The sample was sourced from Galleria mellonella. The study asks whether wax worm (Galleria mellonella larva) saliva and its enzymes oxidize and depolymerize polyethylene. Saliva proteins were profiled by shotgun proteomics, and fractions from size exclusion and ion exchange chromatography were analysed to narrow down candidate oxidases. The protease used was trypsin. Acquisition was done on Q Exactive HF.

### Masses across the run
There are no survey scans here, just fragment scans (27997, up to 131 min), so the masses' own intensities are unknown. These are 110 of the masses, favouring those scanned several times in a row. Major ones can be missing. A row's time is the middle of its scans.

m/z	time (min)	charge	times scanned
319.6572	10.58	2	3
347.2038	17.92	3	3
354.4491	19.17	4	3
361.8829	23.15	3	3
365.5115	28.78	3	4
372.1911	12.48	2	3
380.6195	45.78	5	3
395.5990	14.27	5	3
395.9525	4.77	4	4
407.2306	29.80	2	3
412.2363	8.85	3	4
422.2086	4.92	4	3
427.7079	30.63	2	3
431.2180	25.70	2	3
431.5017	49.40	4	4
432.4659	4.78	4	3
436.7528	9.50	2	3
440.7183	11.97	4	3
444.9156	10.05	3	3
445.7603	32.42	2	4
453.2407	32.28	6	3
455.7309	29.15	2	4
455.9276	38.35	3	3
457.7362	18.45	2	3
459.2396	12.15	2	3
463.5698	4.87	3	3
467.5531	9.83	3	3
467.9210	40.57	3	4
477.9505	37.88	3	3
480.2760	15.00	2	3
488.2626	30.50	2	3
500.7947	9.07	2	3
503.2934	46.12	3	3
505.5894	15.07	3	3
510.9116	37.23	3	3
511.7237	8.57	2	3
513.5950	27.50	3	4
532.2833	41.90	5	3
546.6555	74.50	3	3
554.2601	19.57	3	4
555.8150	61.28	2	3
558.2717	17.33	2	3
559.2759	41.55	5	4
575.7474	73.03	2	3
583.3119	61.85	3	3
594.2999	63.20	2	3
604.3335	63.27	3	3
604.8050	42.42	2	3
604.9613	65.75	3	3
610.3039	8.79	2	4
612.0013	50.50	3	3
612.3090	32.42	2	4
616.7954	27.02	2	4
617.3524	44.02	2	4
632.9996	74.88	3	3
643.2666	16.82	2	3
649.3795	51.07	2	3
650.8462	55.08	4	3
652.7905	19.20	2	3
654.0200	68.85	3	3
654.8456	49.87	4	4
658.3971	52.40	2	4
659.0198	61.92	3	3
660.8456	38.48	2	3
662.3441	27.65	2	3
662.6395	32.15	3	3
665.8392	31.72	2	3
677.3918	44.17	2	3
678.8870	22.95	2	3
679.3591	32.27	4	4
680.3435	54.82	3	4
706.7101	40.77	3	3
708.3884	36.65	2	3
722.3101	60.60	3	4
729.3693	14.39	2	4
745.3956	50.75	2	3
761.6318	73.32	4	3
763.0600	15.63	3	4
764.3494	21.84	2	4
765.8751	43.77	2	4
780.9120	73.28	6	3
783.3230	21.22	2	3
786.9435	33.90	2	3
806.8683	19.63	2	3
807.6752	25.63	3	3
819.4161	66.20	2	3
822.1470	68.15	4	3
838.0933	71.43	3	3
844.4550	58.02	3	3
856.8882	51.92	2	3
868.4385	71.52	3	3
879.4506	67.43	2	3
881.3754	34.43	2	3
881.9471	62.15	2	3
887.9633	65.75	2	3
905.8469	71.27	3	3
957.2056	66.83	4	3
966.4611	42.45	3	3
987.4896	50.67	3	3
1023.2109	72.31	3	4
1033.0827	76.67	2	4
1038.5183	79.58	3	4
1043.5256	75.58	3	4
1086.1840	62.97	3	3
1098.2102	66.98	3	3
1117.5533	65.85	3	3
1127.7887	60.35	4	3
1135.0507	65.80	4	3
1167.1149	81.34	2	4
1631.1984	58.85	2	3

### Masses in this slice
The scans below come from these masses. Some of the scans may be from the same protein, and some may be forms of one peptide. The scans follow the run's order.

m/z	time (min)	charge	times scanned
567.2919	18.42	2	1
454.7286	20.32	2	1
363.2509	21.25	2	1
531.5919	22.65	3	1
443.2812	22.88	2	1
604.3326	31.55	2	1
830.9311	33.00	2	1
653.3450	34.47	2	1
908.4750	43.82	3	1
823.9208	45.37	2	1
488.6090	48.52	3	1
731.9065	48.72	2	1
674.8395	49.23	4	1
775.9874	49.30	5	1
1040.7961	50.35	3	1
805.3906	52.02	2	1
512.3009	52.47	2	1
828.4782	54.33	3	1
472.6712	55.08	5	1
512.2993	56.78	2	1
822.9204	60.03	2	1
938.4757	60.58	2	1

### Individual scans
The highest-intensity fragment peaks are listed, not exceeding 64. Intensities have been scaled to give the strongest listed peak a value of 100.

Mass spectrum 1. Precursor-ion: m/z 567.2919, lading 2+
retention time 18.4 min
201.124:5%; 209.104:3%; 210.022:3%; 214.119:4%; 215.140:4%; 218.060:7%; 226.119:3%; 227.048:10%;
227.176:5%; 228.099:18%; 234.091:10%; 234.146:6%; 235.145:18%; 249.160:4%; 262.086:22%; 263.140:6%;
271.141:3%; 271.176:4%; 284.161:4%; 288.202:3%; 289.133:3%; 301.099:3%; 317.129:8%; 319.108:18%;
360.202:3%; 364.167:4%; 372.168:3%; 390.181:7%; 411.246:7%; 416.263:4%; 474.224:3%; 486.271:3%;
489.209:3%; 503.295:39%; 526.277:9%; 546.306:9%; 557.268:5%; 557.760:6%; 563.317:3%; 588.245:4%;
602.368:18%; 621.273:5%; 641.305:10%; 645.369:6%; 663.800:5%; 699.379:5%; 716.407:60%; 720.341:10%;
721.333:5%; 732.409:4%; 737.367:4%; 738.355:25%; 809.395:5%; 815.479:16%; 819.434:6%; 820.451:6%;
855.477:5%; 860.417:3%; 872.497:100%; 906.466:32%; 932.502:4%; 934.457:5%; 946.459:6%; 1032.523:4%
Call: TC[Carbamidomethyl]GVNVSQLR
Reliability: secure, 99%
Protein: Homeobox protein 5-like (LOC128201676, A0ABM3MVC8)
Explained peaks: internal VN = 214.119; internal C[Carbamidomethyl]G = 218.060; a2 = 234.091; b2 = 262.086; internal GVN = 271.141; y2-NH3 = 271.176; y2 = 288.202; b3-H2O = 301.099; internal C[Carbamidomethyl]GV = 317.129; b3 = 319.108; y3 = 416.263; y4-NH3 = 486.271; y4 = 503.295; y5 = 602.368; y6-NH3 = 699.379; y6 = 716.407; y7 = 815.479; y8-NH3 = 855.477; y8 = 872.497; y9 = 1032.523
Further peaks fit a co-eluting peptide: LLSSSVSVANR (2+), giving b2 = 227.176; y3 = 360.202; y6 = 645.369; y8 = 819.434; y9 = 906.466

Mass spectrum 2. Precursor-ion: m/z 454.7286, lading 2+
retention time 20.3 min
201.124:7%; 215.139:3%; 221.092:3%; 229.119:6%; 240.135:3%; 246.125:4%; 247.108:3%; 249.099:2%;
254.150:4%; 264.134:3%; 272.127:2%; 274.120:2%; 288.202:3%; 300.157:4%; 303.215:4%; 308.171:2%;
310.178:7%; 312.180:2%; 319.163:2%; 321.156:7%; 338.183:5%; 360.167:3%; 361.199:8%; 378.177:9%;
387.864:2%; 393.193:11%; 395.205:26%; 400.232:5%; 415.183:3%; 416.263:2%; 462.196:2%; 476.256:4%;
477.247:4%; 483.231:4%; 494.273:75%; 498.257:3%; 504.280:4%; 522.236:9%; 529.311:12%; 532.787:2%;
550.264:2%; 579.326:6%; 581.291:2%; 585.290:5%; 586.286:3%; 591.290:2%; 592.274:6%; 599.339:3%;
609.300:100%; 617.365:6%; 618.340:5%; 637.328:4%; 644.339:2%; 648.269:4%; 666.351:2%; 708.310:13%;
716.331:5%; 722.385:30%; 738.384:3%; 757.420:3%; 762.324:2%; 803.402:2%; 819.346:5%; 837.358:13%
Call: DAIDVGYR
Reliability: secure, 99%
Protein: Aldo-keto reductase family 1 member B1-like (LOC128201671, A0ABM3MVW9)
Explained peaks: internal ID-CO = 201.124; internal GY = 221.092; internal ID = 229.119; internal DVG = 272.127; b3 = 300.157; y2-NH3 = 321.156; y2 = 338.183; y3-NH3 = 378.177; y3 = 395.205; b4 = 415.183; y4-NH3 = 477.247; y4 = 494.273; y5-H2O = 591.290; y5-NH3 = 592.274; y5 = 609.300; b7-H2O = 716.331; y6 = 722.385

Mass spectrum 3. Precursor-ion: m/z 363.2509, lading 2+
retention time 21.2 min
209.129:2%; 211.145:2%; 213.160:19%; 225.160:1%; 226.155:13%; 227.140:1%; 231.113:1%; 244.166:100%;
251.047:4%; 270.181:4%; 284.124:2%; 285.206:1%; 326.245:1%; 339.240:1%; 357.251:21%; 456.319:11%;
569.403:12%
Call: GVIVIPK
Reliability: secure, 99%
Protein: Aldo-keto reductase family 1 member B1-like (LOC128201671, A0ABM3MVW9)
Explained peaks: internal IP = 211.145; internal VI = 213.160; y2-H2O = 226.155; y2-NH3 = 227.140; y2 = 244.166; b3 = 270.181; y5^2 = 285.206; internal IVI = 326.245; y3-H2O = 339.240; y3 = 357.251; y4 = 456.319; y5 = 569.403

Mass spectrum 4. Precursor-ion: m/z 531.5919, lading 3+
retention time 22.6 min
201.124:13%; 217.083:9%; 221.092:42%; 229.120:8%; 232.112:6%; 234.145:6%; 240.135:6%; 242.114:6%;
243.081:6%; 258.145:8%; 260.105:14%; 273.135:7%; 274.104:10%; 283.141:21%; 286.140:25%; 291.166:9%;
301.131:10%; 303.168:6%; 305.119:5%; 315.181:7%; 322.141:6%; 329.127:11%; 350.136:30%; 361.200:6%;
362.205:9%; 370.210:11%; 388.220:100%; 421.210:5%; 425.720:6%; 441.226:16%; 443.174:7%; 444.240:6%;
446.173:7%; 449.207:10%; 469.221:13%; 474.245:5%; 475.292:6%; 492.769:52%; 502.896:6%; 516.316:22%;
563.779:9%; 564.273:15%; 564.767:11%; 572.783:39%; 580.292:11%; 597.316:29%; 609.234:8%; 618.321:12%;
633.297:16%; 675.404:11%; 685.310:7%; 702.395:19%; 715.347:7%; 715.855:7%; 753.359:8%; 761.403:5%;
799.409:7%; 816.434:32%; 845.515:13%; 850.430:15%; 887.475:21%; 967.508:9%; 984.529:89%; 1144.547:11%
Call: YGEVC[Carbamidomethyl]PANWKPGSK
Reliability: secure, 99%
Protein: thioredoxin-dependent peroxiredoxin (LOC113522428, A0ABM3MFB2)
Explained peaks: internal EV-CO = 201.124; b2 = 221.092; internal EV = 229.120; internal VC[Carbamidomethyl]-CO = 232.112; y2 = 234.145; internal PGS = 242.114; internal VC[Carbamidomethyl] = 260.105; internal NW-CO = 273.135; internal PAN = 283.141; internal GEV = 286.140; y3 = 291.166; internal NW = 301.131; internal WK = 315.181; a3 = 322.141; internal C[Carbamidomethyl]PA = 329.127; b3 = 350.136; y4-H2O = 370.210; y4 = 388.220; a4 = 421.210; internal C[Carbamidomethyl]PAN = 443.174; y8^2 = 444.240; internal GEVC[Carbamidomethyl] = 446.173; b4 = 449.207; internal PANW = 469.221; y9^2 = 492.769; y5 = 516.316; y10-H2O^2 = 563.779; y10-NH3^2 = 564.273; y10^2 = 572.783; internal PANWK = 597.316; b5 = 609.234; y6 = 702.395; y13^2 = 715.347; y13^2 13C = 715.855; y7-NH3 = 799.409; y7 = 816.434; y8 = 887.475; y9-NH3 = 967.508; y9 = 984.529

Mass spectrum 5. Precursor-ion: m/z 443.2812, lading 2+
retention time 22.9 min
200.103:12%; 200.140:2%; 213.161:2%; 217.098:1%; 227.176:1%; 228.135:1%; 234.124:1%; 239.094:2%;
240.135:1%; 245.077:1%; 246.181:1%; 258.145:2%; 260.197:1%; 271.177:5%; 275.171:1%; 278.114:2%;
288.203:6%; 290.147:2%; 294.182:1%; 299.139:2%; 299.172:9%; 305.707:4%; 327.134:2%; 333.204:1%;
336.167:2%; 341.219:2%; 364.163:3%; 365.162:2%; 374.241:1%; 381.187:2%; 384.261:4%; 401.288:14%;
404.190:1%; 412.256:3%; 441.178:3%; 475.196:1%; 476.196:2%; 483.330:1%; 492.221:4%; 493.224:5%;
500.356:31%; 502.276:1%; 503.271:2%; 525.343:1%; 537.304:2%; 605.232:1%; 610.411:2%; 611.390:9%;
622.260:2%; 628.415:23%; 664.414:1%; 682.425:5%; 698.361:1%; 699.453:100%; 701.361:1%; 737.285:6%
Call: SVAQVLIR
Reliability: secure, 99%
Protein: Aldo-keto reductase family 1 member B1-like (LOC128201671, A0ABM3MVW9)
Explained peaks: internal AQ = 200.103; internal QV-CO = 200.140; internal VL = 213.161; internal LI = 227.176; internal QV = 228.135; b3-H2O = 240.135; b3 = 258.145; y2-NH3 = 271.177; y2 = 288.203; internal VAQ = 299.172; internal QVL = 341.219; y3-NH3 = 384.261; y3 = 401.288; internal AQVL = 412.256; y4-NH3 = 483.330; y4 = 500.356; y5-NH3 = 611.390; y5 = 628.415; y6-NH3 = 682.425; y6 = 699.453

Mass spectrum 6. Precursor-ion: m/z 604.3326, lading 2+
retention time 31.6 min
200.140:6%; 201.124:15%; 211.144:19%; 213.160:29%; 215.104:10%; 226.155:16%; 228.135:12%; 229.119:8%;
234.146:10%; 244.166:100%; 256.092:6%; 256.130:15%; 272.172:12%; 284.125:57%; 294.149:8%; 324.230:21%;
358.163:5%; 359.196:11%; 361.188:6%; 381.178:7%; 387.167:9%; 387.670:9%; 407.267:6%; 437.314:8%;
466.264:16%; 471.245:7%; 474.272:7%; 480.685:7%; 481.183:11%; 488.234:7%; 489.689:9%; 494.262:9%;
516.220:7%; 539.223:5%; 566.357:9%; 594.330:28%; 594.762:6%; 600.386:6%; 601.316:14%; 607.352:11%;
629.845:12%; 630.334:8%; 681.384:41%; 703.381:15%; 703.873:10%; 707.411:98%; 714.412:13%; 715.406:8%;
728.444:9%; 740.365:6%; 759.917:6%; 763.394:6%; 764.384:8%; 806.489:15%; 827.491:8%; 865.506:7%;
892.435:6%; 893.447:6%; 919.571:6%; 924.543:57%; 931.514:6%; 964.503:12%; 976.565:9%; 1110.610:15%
Call: PGEPLLLEDPK
Reliability: secure, 99%
Protein: Aldo-keto reductase family 1 member B1-like (LOC128201671, A0ABM3MVW9)
Explained peaks: y2-H2O = 226.155; y2 = 244.166; a3 = 256.130; b3 = 284.125; internal PLL = 324.230; internal LED = 358.163; y3 = 359.196; b4 = 381.178; internal PLLL = 437.314; a5 = 466.264; internal LLED = 471.245; y4 = 488.234; b5 = 494.262; internal PLLLE = 566.357; y5 = 601.316; b6 = 607.352; internal PLLLED = 681.384; y6 = 714.412; y7 = 827.491; y8 = 924.543; b9 = 964.503; y10 = 1110.610

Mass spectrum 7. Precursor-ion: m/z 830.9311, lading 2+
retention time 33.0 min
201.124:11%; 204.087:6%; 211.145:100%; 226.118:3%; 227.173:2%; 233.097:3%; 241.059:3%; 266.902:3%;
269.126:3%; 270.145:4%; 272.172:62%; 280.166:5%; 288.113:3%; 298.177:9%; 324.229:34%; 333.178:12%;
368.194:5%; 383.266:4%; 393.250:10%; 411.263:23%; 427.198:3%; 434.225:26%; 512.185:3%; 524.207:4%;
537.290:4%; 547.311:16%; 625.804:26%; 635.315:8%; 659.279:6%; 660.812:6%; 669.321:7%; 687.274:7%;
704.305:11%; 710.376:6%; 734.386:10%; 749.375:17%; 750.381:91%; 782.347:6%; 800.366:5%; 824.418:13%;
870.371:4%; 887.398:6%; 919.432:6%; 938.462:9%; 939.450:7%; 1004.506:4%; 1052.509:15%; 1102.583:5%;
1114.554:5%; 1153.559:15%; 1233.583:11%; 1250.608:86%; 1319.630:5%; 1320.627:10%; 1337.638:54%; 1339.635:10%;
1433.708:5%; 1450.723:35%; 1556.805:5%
Call: PILSPTNNNYITGEK
Reliability: secure, 99%
Protein: glutathione-specific gamma-glutamylcyclotransferase (LOC113520163, A0ABM3N2E4)
Explained peaks: internal LS = 201.124; b2 = 211.145; internal LSP-H2O = 280.166; internal LSP = 298.177; b3 = 324.229; y3 = 333.178; a4 = 383.266; b4-H2O = 393.250; b4 = 411.263; internal PTNN = 427.198; y4 = 434.225; y5 = 547.311; y11^2 = 625.804; y12-NH3^2 = 660.812; y12^2 = 669.321; internal PTNNNY = 704.305; y6 = 710.376; y7 = 824.418; y8 = 938.462; y9 = 1052.509; b10 = 1114.554; y10 = 1153.559; y11-NH3 = 1233.583; y11 = 1250.608; y12-H2O = 1319.630; y12-NH3 = 1320.627; y12 = 1337.638; y13-NH3 = 1433.708; y13 = 1450.723

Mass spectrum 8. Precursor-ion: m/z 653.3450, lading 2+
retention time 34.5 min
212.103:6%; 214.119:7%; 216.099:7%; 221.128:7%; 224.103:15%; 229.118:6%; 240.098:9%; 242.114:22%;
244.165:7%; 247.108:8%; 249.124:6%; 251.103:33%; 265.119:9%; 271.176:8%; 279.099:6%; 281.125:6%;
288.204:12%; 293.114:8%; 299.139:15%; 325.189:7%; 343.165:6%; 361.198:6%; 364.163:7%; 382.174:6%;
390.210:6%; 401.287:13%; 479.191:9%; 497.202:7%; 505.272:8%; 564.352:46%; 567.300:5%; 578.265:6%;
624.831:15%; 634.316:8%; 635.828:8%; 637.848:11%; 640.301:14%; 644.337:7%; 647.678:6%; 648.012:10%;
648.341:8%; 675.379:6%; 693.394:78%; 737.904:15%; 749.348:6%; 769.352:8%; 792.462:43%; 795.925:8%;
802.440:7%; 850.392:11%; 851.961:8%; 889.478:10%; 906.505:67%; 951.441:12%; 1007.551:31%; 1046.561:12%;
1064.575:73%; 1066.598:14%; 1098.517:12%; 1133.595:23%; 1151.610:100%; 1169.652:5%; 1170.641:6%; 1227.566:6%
Call: GPSGTNVEYLLR
Reliability: secure, 99%
Protein: glutathione-specific gamma-glutamylcyclotransferase (LOC113520163, A0ABM3N2E4)
Explained peaks: a3 = 214.119; internal TN = 216.099; b3-H2O = 224.103; internal VE = 229.118; b3 = 242.114; internal EY-CO = 265.119; y2-NH3 = 271.176; b4-H2O = 281.125; y2 = 288.204; internal EY = 293.114; b4 = 299.139; b5-H2O = 382.174; y3 = 401.287; b6-NH3 = 497.202; y4 = 564.352; y10-H2O^2 = 567.300; y11^2 = 624.831; precursor-H2O^2 = 644.337; y5-H2O = 675.379; y5 = 693.394; y6 = 792.462; y7-NH3 = 889.478; y7 = 906.505; y8 = 1007.551; y9-H2O = 1046.561; y9 = 1064.575; y10-H2O = 1133.595; y10 = 1151.610

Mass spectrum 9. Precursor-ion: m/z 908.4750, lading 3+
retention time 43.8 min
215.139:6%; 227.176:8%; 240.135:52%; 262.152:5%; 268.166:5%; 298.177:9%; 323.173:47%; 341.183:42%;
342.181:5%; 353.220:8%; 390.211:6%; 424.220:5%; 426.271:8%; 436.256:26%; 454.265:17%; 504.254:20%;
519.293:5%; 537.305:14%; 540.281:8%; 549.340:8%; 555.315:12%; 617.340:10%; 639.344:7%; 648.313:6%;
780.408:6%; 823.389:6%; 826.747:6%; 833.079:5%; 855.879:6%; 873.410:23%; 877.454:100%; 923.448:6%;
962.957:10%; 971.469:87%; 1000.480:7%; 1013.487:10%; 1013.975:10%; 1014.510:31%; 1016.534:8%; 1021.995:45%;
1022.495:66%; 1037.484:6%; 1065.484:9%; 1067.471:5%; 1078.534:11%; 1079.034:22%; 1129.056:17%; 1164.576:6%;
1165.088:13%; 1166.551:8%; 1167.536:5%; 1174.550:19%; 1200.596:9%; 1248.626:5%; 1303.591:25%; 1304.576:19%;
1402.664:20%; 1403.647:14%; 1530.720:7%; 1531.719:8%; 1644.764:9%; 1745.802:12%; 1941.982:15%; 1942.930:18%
Call: LLPAATITPVTNQVEC[Carbamidomethyl]HPYLNQSR selected as M+1
Reliability: secure, 99%
Protein: Aldo-keto reductase family 1 member B1-like (LOC128201671, A0ABM3MVW9)
Explained peaks: internal TI = 215.139; b2 = 227.176; internal PAA = 240.135; y2 = 262.152; internal TPV = 298.177; internal PAAT = 341.183; internal NQV = 342.181; internal LPAA = 353.220; y3 = 390.211; internal PAATI = 454.265; y4 = 504.254; internal PVTNQ = 540.281; b6-H2O = 549.340; internal PAATIT = 555.315; y5 = 617.340; internal PVTNQV = 639.344; y6 = 780.408; y14^2 = 873.410; y7 = 877.454; y16-NH3^2 = 962.957; y16^2 = 971.469; y17-NH3^2 = 1013.487; y8 = 1014.510; y17^2 = 1021.995; y17^2 13C = 1022.495; y18^2 = 1078.534; y18^2 13C = 1079.034; y19^2 = 1129.056; y20^2 = 1164.576; y9 = 1174.550; y22^2 = 1248.626; y10 = 1303.591; y11 = 1402.664; y12 = 1530.720; y12 13C = 1531.719; y13 = 1644.764; y14 = 1745.802

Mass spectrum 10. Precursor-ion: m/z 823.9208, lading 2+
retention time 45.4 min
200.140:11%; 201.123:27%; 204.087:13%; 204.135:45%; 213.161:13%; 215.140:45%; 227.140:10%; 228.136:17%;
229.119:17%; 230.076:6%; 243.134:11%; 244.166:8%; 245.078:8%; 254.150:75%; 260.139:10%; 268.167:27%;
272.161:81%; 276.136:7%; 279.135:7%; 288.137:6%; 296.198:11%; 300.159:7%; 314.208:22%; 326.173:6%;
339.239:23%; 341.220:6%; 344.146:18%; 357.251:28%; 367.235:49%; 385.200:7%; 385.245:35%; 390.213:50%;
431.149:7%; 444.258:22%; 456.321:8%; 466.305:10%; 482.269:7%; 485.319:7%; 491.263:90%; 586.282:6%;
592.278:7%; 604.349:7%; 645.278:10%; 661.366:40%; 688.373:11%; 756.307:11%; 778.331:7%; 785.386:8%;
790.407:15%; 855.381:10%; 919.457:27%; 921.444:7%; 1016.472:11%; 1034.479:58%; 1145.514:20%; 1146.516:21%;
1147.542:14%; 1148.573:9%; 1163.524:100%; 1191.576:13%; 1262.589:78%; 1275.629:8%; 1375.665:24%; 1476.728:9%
Call: VATLVEDEEGITWGK
Reliability: secure, 99%
Protein: glutathione-specific gamma-glutamylcyclotransferase (LOC113520163, A0ABM3N2E4)
Explained peaks: internal VE-CO = 201.123; y2 = 204.135; internal LV = 213.161; internal TL = 215.140; internal VE = 229.119; a3 = 244.166; internal ED = 245.078; b3-H2O = 254.150; internal TW-CO = 260.139; b3 = 272.161; internal TW = 288.137; internal TLV-H2O = 296.198; internal TLV = 314.208; internal VED = 344.146; a4 = 357.251; b4-H2O = 367.235; b4 = 385.245; y3 = 390.213; b5-H2O = 466.305; y4 = 491.263; y5 = 604.349; y6 = 661.366; y7 = 790.407; y8 = 919.457; y9-H2O = 1016.472; y9 = 1034.479; y10-H2O = 1145.514; y10-H2O 13C = 1146.516; y10 = 1163.524; y11 = 1262.589; y12 = 1375.665; y13 = 1476.728

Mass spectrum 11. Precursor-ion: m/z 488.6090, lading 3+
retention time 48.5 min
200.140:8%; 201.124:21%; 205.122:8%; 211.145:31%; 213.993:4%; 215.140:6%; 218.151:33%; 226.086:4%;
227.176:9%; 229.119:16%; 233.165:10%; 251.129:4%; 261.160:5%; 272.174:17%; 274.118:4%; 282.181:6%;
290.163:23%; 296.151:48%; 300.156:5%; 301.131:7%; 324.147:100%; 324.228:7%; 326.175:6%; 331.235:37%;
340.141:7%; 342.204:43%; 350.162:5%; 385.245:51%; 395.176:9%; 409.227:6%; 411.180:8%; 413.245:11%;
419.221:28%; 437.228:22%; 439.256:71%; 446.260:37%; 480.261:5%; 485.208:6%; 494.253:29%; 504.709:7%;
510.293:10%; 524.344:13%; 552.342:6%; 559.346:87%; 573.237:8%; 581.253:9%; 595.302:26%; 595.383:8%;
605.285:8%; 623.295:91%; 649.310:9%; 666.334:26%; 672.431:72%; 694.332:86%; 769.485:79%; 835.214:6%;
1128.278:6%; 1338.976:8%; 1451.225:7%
Call: HWLGEAPLLDIAK selected as M+1
Reliability: secure, 99%
Protein: glutathione-specific gamma-glutamylcyclotransferase (LOC113520163, A0ABM3N2E4)
Explained peaks: y2-H2O = 200.140; y2-NH3 = 201.124; internal PL = 211.145; y2 = 218.151; internal LL = 227.176; internal LD = 229.119; internal APL = 282.181; a2 = 296.151; internal LGE = 300.156; b2 = 324.147; internal PLL = 324.228; y3 = 331.235; internal LLD = 342.204; y7^2 = 385.245; b3-H2O = 419.221; b3 = 437.228; internal PLLD = 439.256; y4 = 446.260; b4 = 494.253; internal PLLDI = 552.342; y5 = 559.346; a5 = 595.302; b5-H2O = 605.285; b5 = 623.295; a6 = 666.334; y6 = 672.431; b6 = 694.332; y7 = 769.485

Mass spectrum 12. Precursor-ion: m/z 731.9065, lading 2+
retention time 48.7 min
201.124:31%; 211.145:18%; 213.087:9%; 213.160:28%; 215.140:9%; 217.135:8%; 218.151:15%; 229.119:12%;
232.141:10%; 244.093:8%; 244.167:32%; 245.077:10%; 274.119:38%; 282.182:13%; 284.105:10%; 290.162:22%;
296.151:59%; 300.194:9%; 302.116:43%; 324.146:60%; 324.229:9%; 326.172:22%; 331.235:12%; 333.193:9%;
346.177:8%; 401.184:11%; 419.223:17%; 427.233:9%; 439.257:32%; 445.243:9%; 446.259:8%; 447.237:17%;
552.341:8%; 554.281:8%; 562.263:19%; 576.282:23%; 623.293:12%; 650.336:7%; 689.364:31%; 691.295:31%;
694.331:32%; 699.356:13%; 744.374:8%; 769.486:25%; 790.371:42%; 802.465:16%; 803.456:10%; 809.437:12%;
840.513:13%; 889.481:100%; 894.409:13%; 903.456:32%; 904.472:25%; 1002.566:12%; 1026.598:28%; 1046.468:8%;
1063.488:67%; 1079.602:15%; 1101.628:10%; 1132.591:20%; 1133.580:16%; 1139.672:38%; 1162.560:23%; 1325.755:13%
Call: HWLGEAPLLDIAK
Reliability: secure, 99%
Protein: glutathione-specific gamma-glutamylcyclotransferase (LOC113520163, A0ABM3N2E4)
Explained peaks: y2-NH3 = 201.124; y2 = 218.151; internal APL = 282.182; a2 = 296.151; b2 = 324.146; internal PLL = 324.229; y3 = 331.235; b3-H2O = 419.223; internal PLLD = 439.257; y4 = 446.259; internal PLLDI = 552.341; b5 = 623.293; b6 = 694.331; y7 = 769.486; y8 = 840.513; b8 = 904.472; y10 = 1026.598; b10 = 1132.591; y11 = 1139.672; y12 = 1325.755
Further peaks fit a co-eluting peptide: DWVC[Carbamidomethyl]LVENESGR (2+), giving y2 = 232.141; b2 = 302.116; b3 = 401.184; y5 = 562.263; y7 = 790.371; y8 = 903.456; y9 = 1063.488; y10 = 1162.560

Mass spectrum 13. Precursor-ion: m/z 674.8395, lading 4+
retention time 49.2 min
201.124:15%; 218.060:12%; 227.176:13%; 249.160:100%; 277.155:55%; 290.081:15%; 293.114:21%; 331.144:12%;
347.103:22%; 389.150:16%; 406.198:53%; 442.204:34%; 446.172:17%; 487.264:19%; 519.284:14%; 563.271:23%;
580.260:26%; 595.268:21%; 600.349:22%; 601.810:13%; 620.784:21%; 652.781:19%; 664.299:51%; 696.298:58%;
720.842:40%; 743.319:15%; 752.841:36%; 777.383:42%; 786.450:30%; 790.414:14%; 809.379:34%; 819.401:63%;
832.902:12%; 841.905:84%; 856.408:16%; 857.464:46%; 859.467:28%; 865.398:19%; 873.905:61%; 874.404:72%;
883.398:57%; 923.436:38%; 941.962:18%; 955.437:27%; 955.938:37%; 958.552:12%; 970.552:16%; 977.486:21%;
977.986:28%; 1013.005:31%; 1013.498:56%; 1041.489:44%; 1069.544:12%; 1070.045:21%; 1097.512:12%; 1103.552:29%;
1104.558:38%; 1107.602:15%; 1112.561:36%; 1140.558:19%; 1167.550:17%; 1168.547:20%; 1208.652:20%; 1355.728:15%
Call: IGC[Carbamidomethyl]EVIAASTDSHFTHLAWINTPR
Reliability: probable, 90%
Protein: thioredoxin-dependent peroxiredoxin (LOC113522428, A0ABM3MFB2)
Explained peaks: b3 = 331.144; y4 = 487.264; y5 = 600.349; y13^2 = 790.414; y7 = 857.464; y16^2 = 941.962; y8 = 970.552; y17^2 = 977.486; y17^2 13C = 977.986; y18^2 = 1013.005; y19^2 = 1069.544; y19^2 13C = 1070.045; y9 = 1107.602; y10 = 1208.652; y11 = 1355.728

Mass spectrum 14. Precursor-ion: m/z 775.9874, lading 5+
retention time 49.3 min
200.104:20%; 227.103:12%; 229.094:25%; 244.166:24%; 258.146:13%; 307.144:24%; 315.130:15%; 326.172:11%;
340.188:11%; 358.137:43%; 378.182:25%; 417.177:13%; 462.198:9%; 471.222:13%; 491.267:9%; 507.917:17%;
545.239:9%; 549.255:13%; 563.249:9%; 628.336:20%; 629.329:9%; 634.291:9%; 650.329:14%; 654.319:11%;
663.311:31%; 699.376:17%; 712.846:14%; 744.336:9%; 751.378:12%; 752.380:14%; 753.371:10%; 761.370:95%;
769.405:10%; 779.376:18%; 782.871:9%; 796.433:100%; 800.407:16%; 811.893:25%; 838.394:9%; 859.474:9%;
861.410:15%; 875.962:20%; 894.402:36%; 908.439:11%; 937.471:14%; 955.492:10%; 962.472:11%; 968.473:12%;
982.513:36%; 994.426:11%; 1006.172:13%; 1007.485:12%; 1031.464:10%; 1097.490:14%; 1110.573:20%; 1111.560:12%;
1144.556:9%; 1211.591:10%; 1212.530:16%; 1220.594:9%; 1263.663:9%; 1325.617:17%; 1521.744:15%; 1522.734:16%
Call: GAADFTAQVIVLNHPGQISNGYTPVLDC[Carbamidomethyl]HTAHIAC[Carbamidomethyl]K
Reliability: secure, 99%
Protein: Elongation factor 1-alpha (Ef-1a, Q8MWN6)
Explained peaks: b3 = 200.104; y2 = 307.144; b4 = 315.130; y3 = 378.182; b5 = 462.198; y4 = 491.267; y13^3 = 507.917; b6-H2O = 545.239; y9^2 = 549.255; b6 = 563.249; b7 = 634.291; y11^2 = 663.311; y12^2 = 712.846; b8-H2O = 744.336; y13^2 = 761.370; y7 = 800.407; y14^2 = 811.893; b9 = 861.410; y8 = 937.471; y9 = 1097.490; y10 = 1212.530; y11 = 1325.617; y13 = 1521.744

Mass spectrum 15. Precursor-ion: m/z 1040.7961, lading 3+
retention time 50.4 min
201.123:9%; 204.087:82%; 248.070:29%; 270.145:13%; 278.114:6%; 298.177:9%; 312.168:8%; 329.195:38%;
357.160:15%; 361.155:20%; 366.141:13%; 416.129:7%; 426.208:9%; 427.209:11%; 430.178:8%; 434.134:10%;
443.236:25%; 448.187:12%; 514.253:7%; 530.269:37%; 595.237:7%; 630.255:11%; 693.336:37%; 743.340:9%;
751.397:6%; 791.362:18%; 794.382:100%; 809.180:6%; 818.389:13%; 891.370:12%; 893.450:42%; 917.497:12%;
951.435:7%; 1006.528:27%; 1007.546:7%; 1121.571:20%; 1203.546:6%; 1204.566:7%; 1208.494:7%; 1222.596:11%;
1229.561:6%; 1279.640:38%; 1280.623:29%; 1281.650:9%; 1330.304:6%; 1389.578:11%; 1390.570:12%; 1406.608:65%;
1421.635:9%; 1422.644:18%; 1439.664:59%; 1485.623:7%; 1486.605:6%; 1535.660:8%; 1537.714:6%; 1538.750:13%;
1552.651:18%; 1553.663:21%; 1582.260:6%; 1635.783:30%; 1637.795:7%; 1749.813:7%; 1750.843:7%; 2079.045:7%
Call: SC[Carbamidomethyl]ISSC[Carbamidomethyl]PVTSEYNPVC[Carbamidomethyl]GTDLVTYSNPGR
Reliability: secure, 99%
Protein: Homeobox protein 5-like (LOC128201676, A0ABM3MVC8)
Explained peaks: internal IS = 201.123; b2 = 248.070; internal YN = 278.114; internal PVT = 298.177; y3-NH3 = 312.168; y3 = 329.195; internal C[Carbamidomethyl]PV = 357.160; b3 = 361.155; y4-NH3 = 426.208; b4-H2O = 430.178; internal C[Carbamidomethyl]GTD = 434.134; y4 = 443.236; b4 = 448.187; internal PVTSE = 514.253; y5 = 530.269; internal PVC[Carbamidomethyl]GTD = 630.255; y6 = 693.336; y7 = 794.382; y15^2 = 818.389; b8 = 891.370; y8 = 893.450; y9 = 1006.528; y10 = 1121.571; y22-H2O^2 = 1204.566; b11 = 1208.494; y11 = 1222.596; y12 = 1279.640; y13-H2O = 1421.635; y13-NH3 = 1422.644; y13 = 1439.664; b13 = 1485.623; y14 = 1538.750; y15 = 1635.783; y16 = 1749.813

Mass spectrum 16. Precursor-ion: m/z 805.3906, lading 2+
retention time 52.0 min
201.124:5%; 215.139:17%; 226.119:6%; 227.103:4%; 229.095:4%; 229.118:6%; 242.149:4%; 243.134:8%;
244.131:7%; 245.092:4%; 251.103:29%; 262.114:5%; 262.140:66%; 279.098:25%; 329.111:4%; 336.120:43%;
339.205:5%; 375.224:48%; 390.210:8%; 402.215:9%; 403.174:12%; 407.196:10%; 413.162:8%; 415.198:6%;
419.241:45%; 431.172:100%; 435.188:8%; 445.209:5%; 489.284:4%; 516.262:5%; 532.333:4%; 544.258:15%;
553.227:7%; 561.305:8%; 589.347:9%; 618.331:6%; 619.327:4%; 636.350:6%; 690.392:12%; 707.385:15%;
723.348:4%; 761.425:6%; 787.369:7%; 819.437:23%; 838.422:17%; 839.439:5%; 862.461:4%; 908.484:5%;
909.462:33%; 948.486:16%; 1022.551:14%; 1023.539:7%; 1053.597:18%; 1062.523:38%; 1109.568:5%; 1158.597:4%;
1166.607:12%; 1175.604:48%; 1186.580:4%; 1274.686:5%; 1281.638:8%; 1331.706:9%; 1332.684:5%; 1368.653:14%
Call: DYGVLNEETGIPFR
Reliability: probable, 90%
Protein: thioredoxin-dependent peroxiredoxin (LOC113522428, A0ABM3MFB2)
Explained peaks: a2 = 251.103; b2 = 279.098; b3 = 336.120; y3-NH3 = 402.215; a4 = 407.196; y3 = 419.241; b4 = 435.188; y4 = 532.333; y5 = 589.347; y6 = 690.392; y7 = 819.437; y8 = 948.486; y9 = 1062.523; y10 = 1175.604; y11 = 1274.686; y12 = 1331.706

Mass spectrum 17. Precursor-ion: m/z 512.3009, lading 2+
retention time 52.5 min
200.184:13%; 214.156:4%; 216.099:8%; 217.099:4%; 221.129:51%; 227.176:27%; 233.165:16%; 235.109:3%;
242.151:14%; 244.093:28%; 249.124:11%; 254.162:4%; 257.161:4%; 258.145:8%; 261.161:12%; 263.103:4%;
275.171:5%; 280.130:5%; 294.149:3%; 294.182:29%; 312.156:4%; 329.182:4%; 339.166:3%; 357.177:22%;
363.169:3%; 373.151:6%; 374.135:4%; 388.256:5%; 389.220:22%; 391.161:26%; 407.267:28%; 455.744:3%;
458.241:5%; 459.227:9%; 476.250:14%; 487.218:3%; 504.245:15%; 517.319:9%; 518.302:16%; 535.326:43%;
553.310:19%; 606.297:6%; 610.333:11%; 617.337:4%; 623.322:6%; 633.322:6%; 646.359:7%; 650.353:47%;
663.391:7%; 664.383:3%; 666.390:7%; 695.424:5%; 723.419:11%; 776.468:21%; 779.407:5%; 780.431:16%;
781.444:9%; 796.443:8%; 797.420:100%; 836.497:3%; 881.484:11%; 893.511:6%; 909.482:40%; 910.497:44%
Call: LLNFELFK
Reliability: outside chance, 20%
Alternative assignments: LLFNELFK, outside chance, 20%; none of these, uncertain, 60%
The order of two neighbouring residues is in doubt.
Protein: Protein timeless isoform X1 (LOC113517070, A0A6J3BUY8), if the peptide is right
Explained peaks for the leading candidate: b2 = 227.176; y2 = 294.182; internal NFE-H2O = 373.151; internal NFE = 391.161; y3 = 407.267; internal LNFE = 504.245; y4-H2O = 518.302; b5 = 617.337; y6-H2O = 779.407; y6 = 797.420; y7 = 910.497

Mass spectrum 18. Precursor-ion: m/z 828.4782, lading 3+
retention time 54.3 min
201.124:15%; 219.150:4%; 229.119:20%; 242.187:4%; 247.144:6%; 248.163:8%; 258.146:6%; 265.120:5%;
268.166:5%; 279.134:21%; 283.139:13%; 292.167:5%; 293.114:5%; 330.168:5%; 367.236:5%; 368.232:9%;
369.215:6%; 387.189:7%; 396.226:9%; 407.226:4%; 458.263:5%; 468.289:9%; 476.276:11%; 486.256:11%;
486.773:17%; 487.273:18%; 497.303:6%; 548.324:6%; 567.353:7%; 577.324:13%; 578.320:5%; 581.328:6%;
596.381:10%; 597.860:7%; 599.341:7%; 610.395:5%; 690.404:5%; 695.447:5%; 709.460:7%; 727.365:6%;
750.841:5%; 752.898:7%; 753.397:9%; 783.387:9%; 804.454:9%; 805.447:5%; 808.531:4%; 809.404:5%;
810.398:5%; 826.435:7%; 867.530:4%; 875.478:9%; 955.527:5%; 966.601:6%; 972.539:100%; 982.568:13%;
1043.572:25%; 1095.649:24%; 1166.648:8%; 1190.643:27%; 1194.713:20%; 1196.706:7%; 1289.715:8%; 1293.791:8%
Call: VETGVLKPGTIVVFAPANITTEVK
Reliability: secure, 99%
Protein: Elongation factor 1-alpha (Ef-1a, Q8MWN6)
Explained peaks: a2 = 201.124; internal VF-CO = 219.150; b2 = 229.119; internal LK = 242.187; internal VF = 247.144; internal TGV = 258.146; internal PAN = 283.139; b3 = 330.168; internal PGTI = 369.215; b4 = 387.189; internal PANI = 396.226; y4-H2O = 458.263; y4 = 476.276; b5 = 486.256; y9^2 = 486.773; y9^2 13C = 487.273; b11^2 = 548.324; internal PGTIVV = 567.353; y5 = 577.324; b6-H2O = 581.328; b12^2 = 597.860; b6 = 599.341; y6 = 690.404; y7 = 804.454; y8 = 875.478; y9-NH3 = 955.527; y9 = 972.539; b10 = 982.568; y10 = 1043.572; b11 = 1095.649; y11 = 1190.643; b12 = 1194.713; y12 = 1289.715; b13 = 1293.791

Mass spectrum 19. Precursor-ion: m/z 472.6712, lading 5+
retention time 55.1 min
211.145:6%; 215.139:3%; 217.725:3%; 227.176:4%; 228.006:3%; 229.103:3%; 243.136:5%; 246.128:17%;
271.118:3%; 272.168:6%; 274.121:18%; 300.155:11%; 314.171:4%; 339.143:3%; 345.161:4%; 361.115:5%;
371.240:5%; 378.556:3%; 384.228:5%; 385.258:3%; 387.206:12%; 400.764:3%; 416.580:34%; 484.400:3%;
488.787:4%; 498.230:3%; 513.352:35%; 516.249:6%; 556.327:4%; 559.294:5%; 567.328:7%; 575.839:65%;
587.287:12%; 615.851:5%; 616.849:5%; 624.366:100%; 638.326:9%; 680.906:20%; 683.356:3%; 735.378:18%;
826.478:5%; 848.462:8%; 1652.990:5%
Call: C[Carbamidomethyl]LIEALDAILPPARPTDKPLR
Reliability: secure, 99%
Protein: Elongation factor 1-alpha (Ef-1a, Q8MWN6)
Explained peaks: internal LP = 211.145; internal IE-CO = 215.139; internal LI = 227.176; internal IE = 243.136; a2 = 246.128; b2 = 274.121; internal ALD = 300.155; internal IEA = 314.171; y10^3 = 384.228; y3 = 385.258; b3 = 387.206; y11^3 = 416.580; y4 = 513.352; b4 = 516.249; a5 = 559.294; y10-NH3^2 = 567.328; y10^2 = 575.839; b5 = 587.287; y11-NH3^2 = 615.851; y11^2 = 624.366; internal PARPTD = 638.326; y12^2 = 680.906; y7 = 826.478

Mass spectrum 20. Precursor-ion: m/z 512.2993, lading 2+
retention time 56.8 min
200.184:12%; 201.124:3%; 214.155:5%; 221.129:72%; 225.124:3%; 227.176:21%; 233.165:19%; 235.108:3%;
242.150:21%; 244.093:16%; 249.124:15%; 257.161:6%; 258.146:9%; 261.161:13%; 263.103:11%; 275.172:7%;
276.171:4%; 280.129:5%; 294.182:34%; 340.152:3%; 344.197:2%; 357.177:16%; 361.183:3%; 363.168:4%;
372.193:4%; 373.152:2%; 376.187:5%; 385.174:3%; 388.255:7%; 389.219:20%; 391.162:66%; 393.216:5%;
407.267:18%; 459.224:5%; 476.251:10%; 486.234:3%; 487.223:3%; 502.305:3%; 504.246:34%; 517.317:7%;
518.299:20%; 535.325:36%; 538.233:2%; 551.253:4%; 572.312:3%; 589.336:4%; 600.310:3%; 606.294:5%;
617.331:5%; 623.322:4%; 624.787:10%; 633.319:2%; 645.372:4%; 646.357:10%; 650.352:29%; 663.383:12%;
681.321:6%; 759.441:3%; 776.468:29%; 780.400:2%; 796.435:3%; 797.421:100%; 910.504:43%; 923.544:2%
Call: LLNFELFK
Reliability: outside chance, 35%
Alternative assignments: LLFNELFK, outside chance, 10%; none of these, uncertain, 55%
The order of two neighbouring residues is in doubt.
Protein: Protein timeless isoform X1 (LOC113517070, A0A6J3BUY8), if the peptide is right
Explained peaks for the leading candidate: b2 = 227.176; y2-H2O = 276.171; y2 = 294.182; internal NFE-H2O = 373.152; internal NFE = 391.162; y3 = 407.267; internal LNFE = 504.246; y4-H2O = 518.299; a5 = 589.336; b5-NH3 = 600.310; b5 = 617.331; y6-NH3 = 780.400; y6 = 797.421; y7 = 910.504
Further peaks fit a co-eluting peptide: TFLQFLQK (2+), giving b2 = 249.124; y2 = 275.172; y3 = 388.255; y4 = 535.325; y5 = 663.383; y6 = 776.468

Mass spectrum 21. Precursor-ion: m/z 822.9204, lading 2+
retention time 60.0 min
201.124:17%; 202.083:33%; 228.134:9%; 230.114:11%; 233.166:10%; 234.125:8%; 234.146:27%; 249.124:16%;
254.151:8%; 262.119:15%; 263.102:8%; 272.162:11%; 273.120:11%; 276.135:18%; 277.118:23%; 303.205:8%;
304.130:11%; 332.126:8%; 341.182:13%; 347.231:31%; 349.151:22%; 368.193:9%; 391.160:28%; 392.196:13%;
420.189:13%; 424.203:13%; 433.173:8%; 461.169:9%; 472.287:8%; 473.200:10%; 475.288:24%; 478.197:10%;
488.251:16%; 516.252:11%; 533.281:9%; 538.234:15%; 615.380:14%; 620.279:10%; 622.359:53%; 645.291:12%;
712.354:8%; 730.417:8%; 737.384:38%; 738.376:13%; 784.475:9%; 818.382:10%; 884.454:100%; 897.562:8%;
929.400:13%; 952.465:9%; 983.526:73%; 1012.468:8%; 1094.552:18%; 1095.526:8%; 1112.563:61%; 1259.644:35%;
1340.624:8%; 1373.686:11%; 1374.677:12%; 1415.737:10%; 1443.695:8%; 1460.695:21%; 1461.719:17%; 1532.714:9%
Call: IASNFEVFDFQLSK
Reliability: secure, 99%
Protein: Aldo-keto reductase family 1 member B1-like (LOC128201671, A0ABM3MVW9)
Explained peaks: internal LS = 201.124; internal SN = 202.083; internal NF-CO = 234.125; y2 = 234.146; internal FE-CO = 249.124; b3-H2O = 254.151; internal NF = 262.119; internal FD = 263.102; b3 = 272.162; internal ASN = 273.120; internal FQ = 276.135; internal FE = 277.118; y3 = 347.231; internal SNF = 349.151; b4-H2O = 368.193; internal ASNF = 420.189; y4 = 475.288; internal SNFE = 478.197; b5-NH3 = 516.252; b5 = 533.281; internal FDFQ = 538.234; y5 = 622.359; b6-NH3 = 645.291; y6 = 737.384; y7 = 884.454; y8 = 983.526; y9-H2O = 1094.552; y9-NH3 = 1095.526; y9 = 1112.563; y10 = 1259.644; y11 = 1373.686; y12-NH3 = 1443.695; y12 = 1460.695

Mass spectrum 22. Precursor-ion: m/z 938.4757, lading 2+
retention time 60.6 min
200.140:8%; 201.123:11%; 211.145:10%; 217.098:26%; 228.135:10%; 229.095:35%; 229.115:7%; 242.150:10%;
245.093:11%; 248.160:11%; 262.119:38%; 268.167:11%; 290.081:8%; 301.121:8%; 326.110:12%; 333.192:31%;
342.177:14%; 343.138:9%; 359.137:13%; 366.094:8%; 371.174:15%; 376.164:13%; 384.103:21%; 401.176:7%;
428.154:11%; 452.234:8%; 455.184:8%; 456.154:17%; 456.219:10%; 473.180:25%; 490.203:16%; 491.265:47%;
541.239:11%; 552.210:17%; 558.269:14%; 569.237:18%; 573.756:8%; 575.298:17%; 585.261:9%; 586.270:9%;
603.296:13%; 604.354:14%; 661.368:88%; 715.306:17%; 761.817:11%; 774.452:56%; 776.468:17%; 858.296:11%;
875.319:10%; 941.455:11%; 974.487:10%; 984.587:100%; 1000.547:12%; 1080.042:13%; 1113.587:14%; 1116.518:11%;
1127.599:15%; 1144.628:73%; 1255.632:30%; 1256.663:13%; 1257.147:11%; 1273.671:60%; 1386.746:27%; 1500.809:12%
Call: FNNNLEC[Carbamidomethyl]PILGLGTWK
Reliability: secure, 99%
Protein: Aldo-keto reductase family 1 member B1-like (LOC128201671, A0ABM3MVW9)
Explained peaks: internal NL-CO = 200.140; internal PI = 211.145; internal NL = 228.135; internal NN = 229.095; b2-NH3 = 245.093; b2 = 262.119; internal EC[Carbamidomethyl] = 290.081; y2 = 333.192; internal NNL = 342.177; internal NNN = 343.138; b3-NH3 = 359.137; internal C[Carbamidomethyl]PI = 371.174; b3 = 376.164; internal NNNL = 456.219; b4-NH3 = 473.180; b4 = 490.203; y4 = 491.265; a5 = 575.298; b5-NH3 = 586.270; b5 = 603.296; y5 = 604.354; y6 = 661.368; b6-NH3 = 715.306; y7 = 774.452; b7-NH3 = 875.319; y9 = 984.587; y10-NH3 = 1127.599; y10 = 1144.628; y11-H2O = 1255.632; y11 = 1273.671; y12 = 1386.746; y13 = 1500.809

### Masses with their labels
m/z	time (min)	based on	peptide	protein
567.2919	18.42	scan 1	TC[Carbamidomethyl]GVNVSQLR	Homeobox protein 5-like (A0ABM3MVC8)
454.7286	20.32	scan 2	DAIDVGYR	Aldo-keto reductase family 1 member B1-like (A0ABM3MVW9)
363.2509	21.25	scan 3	GVIVIPK	Aldo-keto reductase family 1 member B1-like (A0ABM3MVW9)
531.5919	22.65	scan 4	YGEVC[Carbamidomethyl]PANWKPGSK	thioredoxin-dependent peroxiredoxin (A0ABM3MFB2)
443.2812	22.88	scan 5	SVAQVLIR	Aldo-keto reductase family 1 member B1-like (A0ABM3MVW9)
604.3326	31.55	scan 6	PGEPLLLEDPK	Aldo-keto reductase family 1 member B1-like (A0ABM3MVW9)
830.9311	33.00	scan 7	PILSPTNNNYITGEK	glutathione-specific gamma-glutamylcyclotransferase (A0ABM3N2E4)
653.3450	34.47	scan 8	GPSGTNVEYLLR	glutathione-specific gamma-glutamylcyclotransferase (A0ABM3N2E4)
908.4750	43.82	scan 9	LLPAATITPVTNQVEC[Carbamidomethyl]HPYLNQSR selected as M+1	Aldo-keto reductase family 1 member B1-like (A0ABM3MVW9)
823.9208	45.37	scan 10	VATLVEDEEGITWGK	glutathione-specific gamma-glutamylcyclotransferase (A0ABM3N2E4)
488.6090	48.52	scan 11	HWLGEAPLLDIAK selected as M+1	glutathione-specific gamma-glutamylcyclotransferase (A0ABM3N2E4)
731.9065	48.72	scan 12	HWLGEAPLLDIAK	glutathione-specific gamma-glutamylcyclotransferase (A0ABM3N2E4)
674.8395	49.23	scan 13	IGC[Carbamidomethyl]EVIAASTDSHFTHLAWINTPR	thioredoxin-dependent peroxiredoxin (A0ABM3MFB2)
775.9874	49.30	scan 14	GAADFTAQVIVLNHPGQISNGYTPVLDC[Carbamidomethyl]HTAHIAC[Carbamidomethyl]K	Ef-1a
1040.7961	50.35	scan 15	SC[Carbamidomethyl]ISSC[Carbamidomethyl]PVTSEYNPVC[Carbamidomethyl]GTDLVTYSNPGR	Homeobox protein 5-like (A0ABM3MVC8)
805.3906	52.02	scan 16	DYGVLNEETGIPFR	thioredoxin-dependent peroxiredoxin (A0ABM3MFB2)
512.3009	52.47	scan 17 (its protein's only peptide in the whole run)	LLNFELFK (only a guess)	Protein timeless isoform X1 (A0A6J3BUY8), if the peptide is right (rests on one peptide)
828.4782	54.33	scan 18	VETGVLKPGTIVVFAPANITTEVK	Ef-1a
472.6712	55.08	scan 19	C[Carbamidomethyl]LIEALDAILPPARPTDKPLR	Ef-1a
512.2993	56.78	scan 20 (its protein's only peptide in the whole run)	LLNFELFK (only a guess)	Protein timeless isoform X1 (A0A6J3BUY8), if the peptide is right (rests on one peptide)
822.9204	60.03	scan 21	IASNFEVFDFQLSK	Aldo-keto reductase family 1 member B1-like (A0ABM3MVW9)
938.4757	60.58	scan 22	FNNNLEC[Carbamidomethyl]PILGLGTWK	Aldo-keto reductase family 1 member B1-like (A0ABM3MVW9)

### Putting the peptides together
- Scans 1 and 15: 2 peptides of Homeobox protein 5-like (LOC128201676, A0ABM3MVC8). These scans cover residues 119-146 and 152-161 of its 174 residues.
- Scans 2, 3, 5, 6, 9, 21 and 22: 7 peptides of Aldo-keto reductase family 1 member B1-like (LOC128201671, A0ABM3MVW9). These scans cover residues 10-25, 37-44, 174-197, 225-235, 246-253, 259-265 and 272-285 of its 319 residues.
- Scans 4, 13 and 16: 3 peptides of thioredoxin-dependent peroxiredoxin (LOC113522428, A0ABM3MFB2). These scans cover residues 98-121, 144-157 and 198-211 of its 228 residues.
- Scans 7, 8, 10, 11 and 12: 4 peptides of glutathione-specific gamma-glutamylcyclotransferase (LOC113520163, A0ABM3N2E4). These scans cover residues 81-95, 131-145, 159-171 and 178-189 of its 264 residues.
- Scans 14, 18 and 19: 3 peptides of Elongation factor 1-alpha (Ef-1a, Q8MWN6). These scans cover residues 159-179, 199-222 and 268-303 of its 360 residues.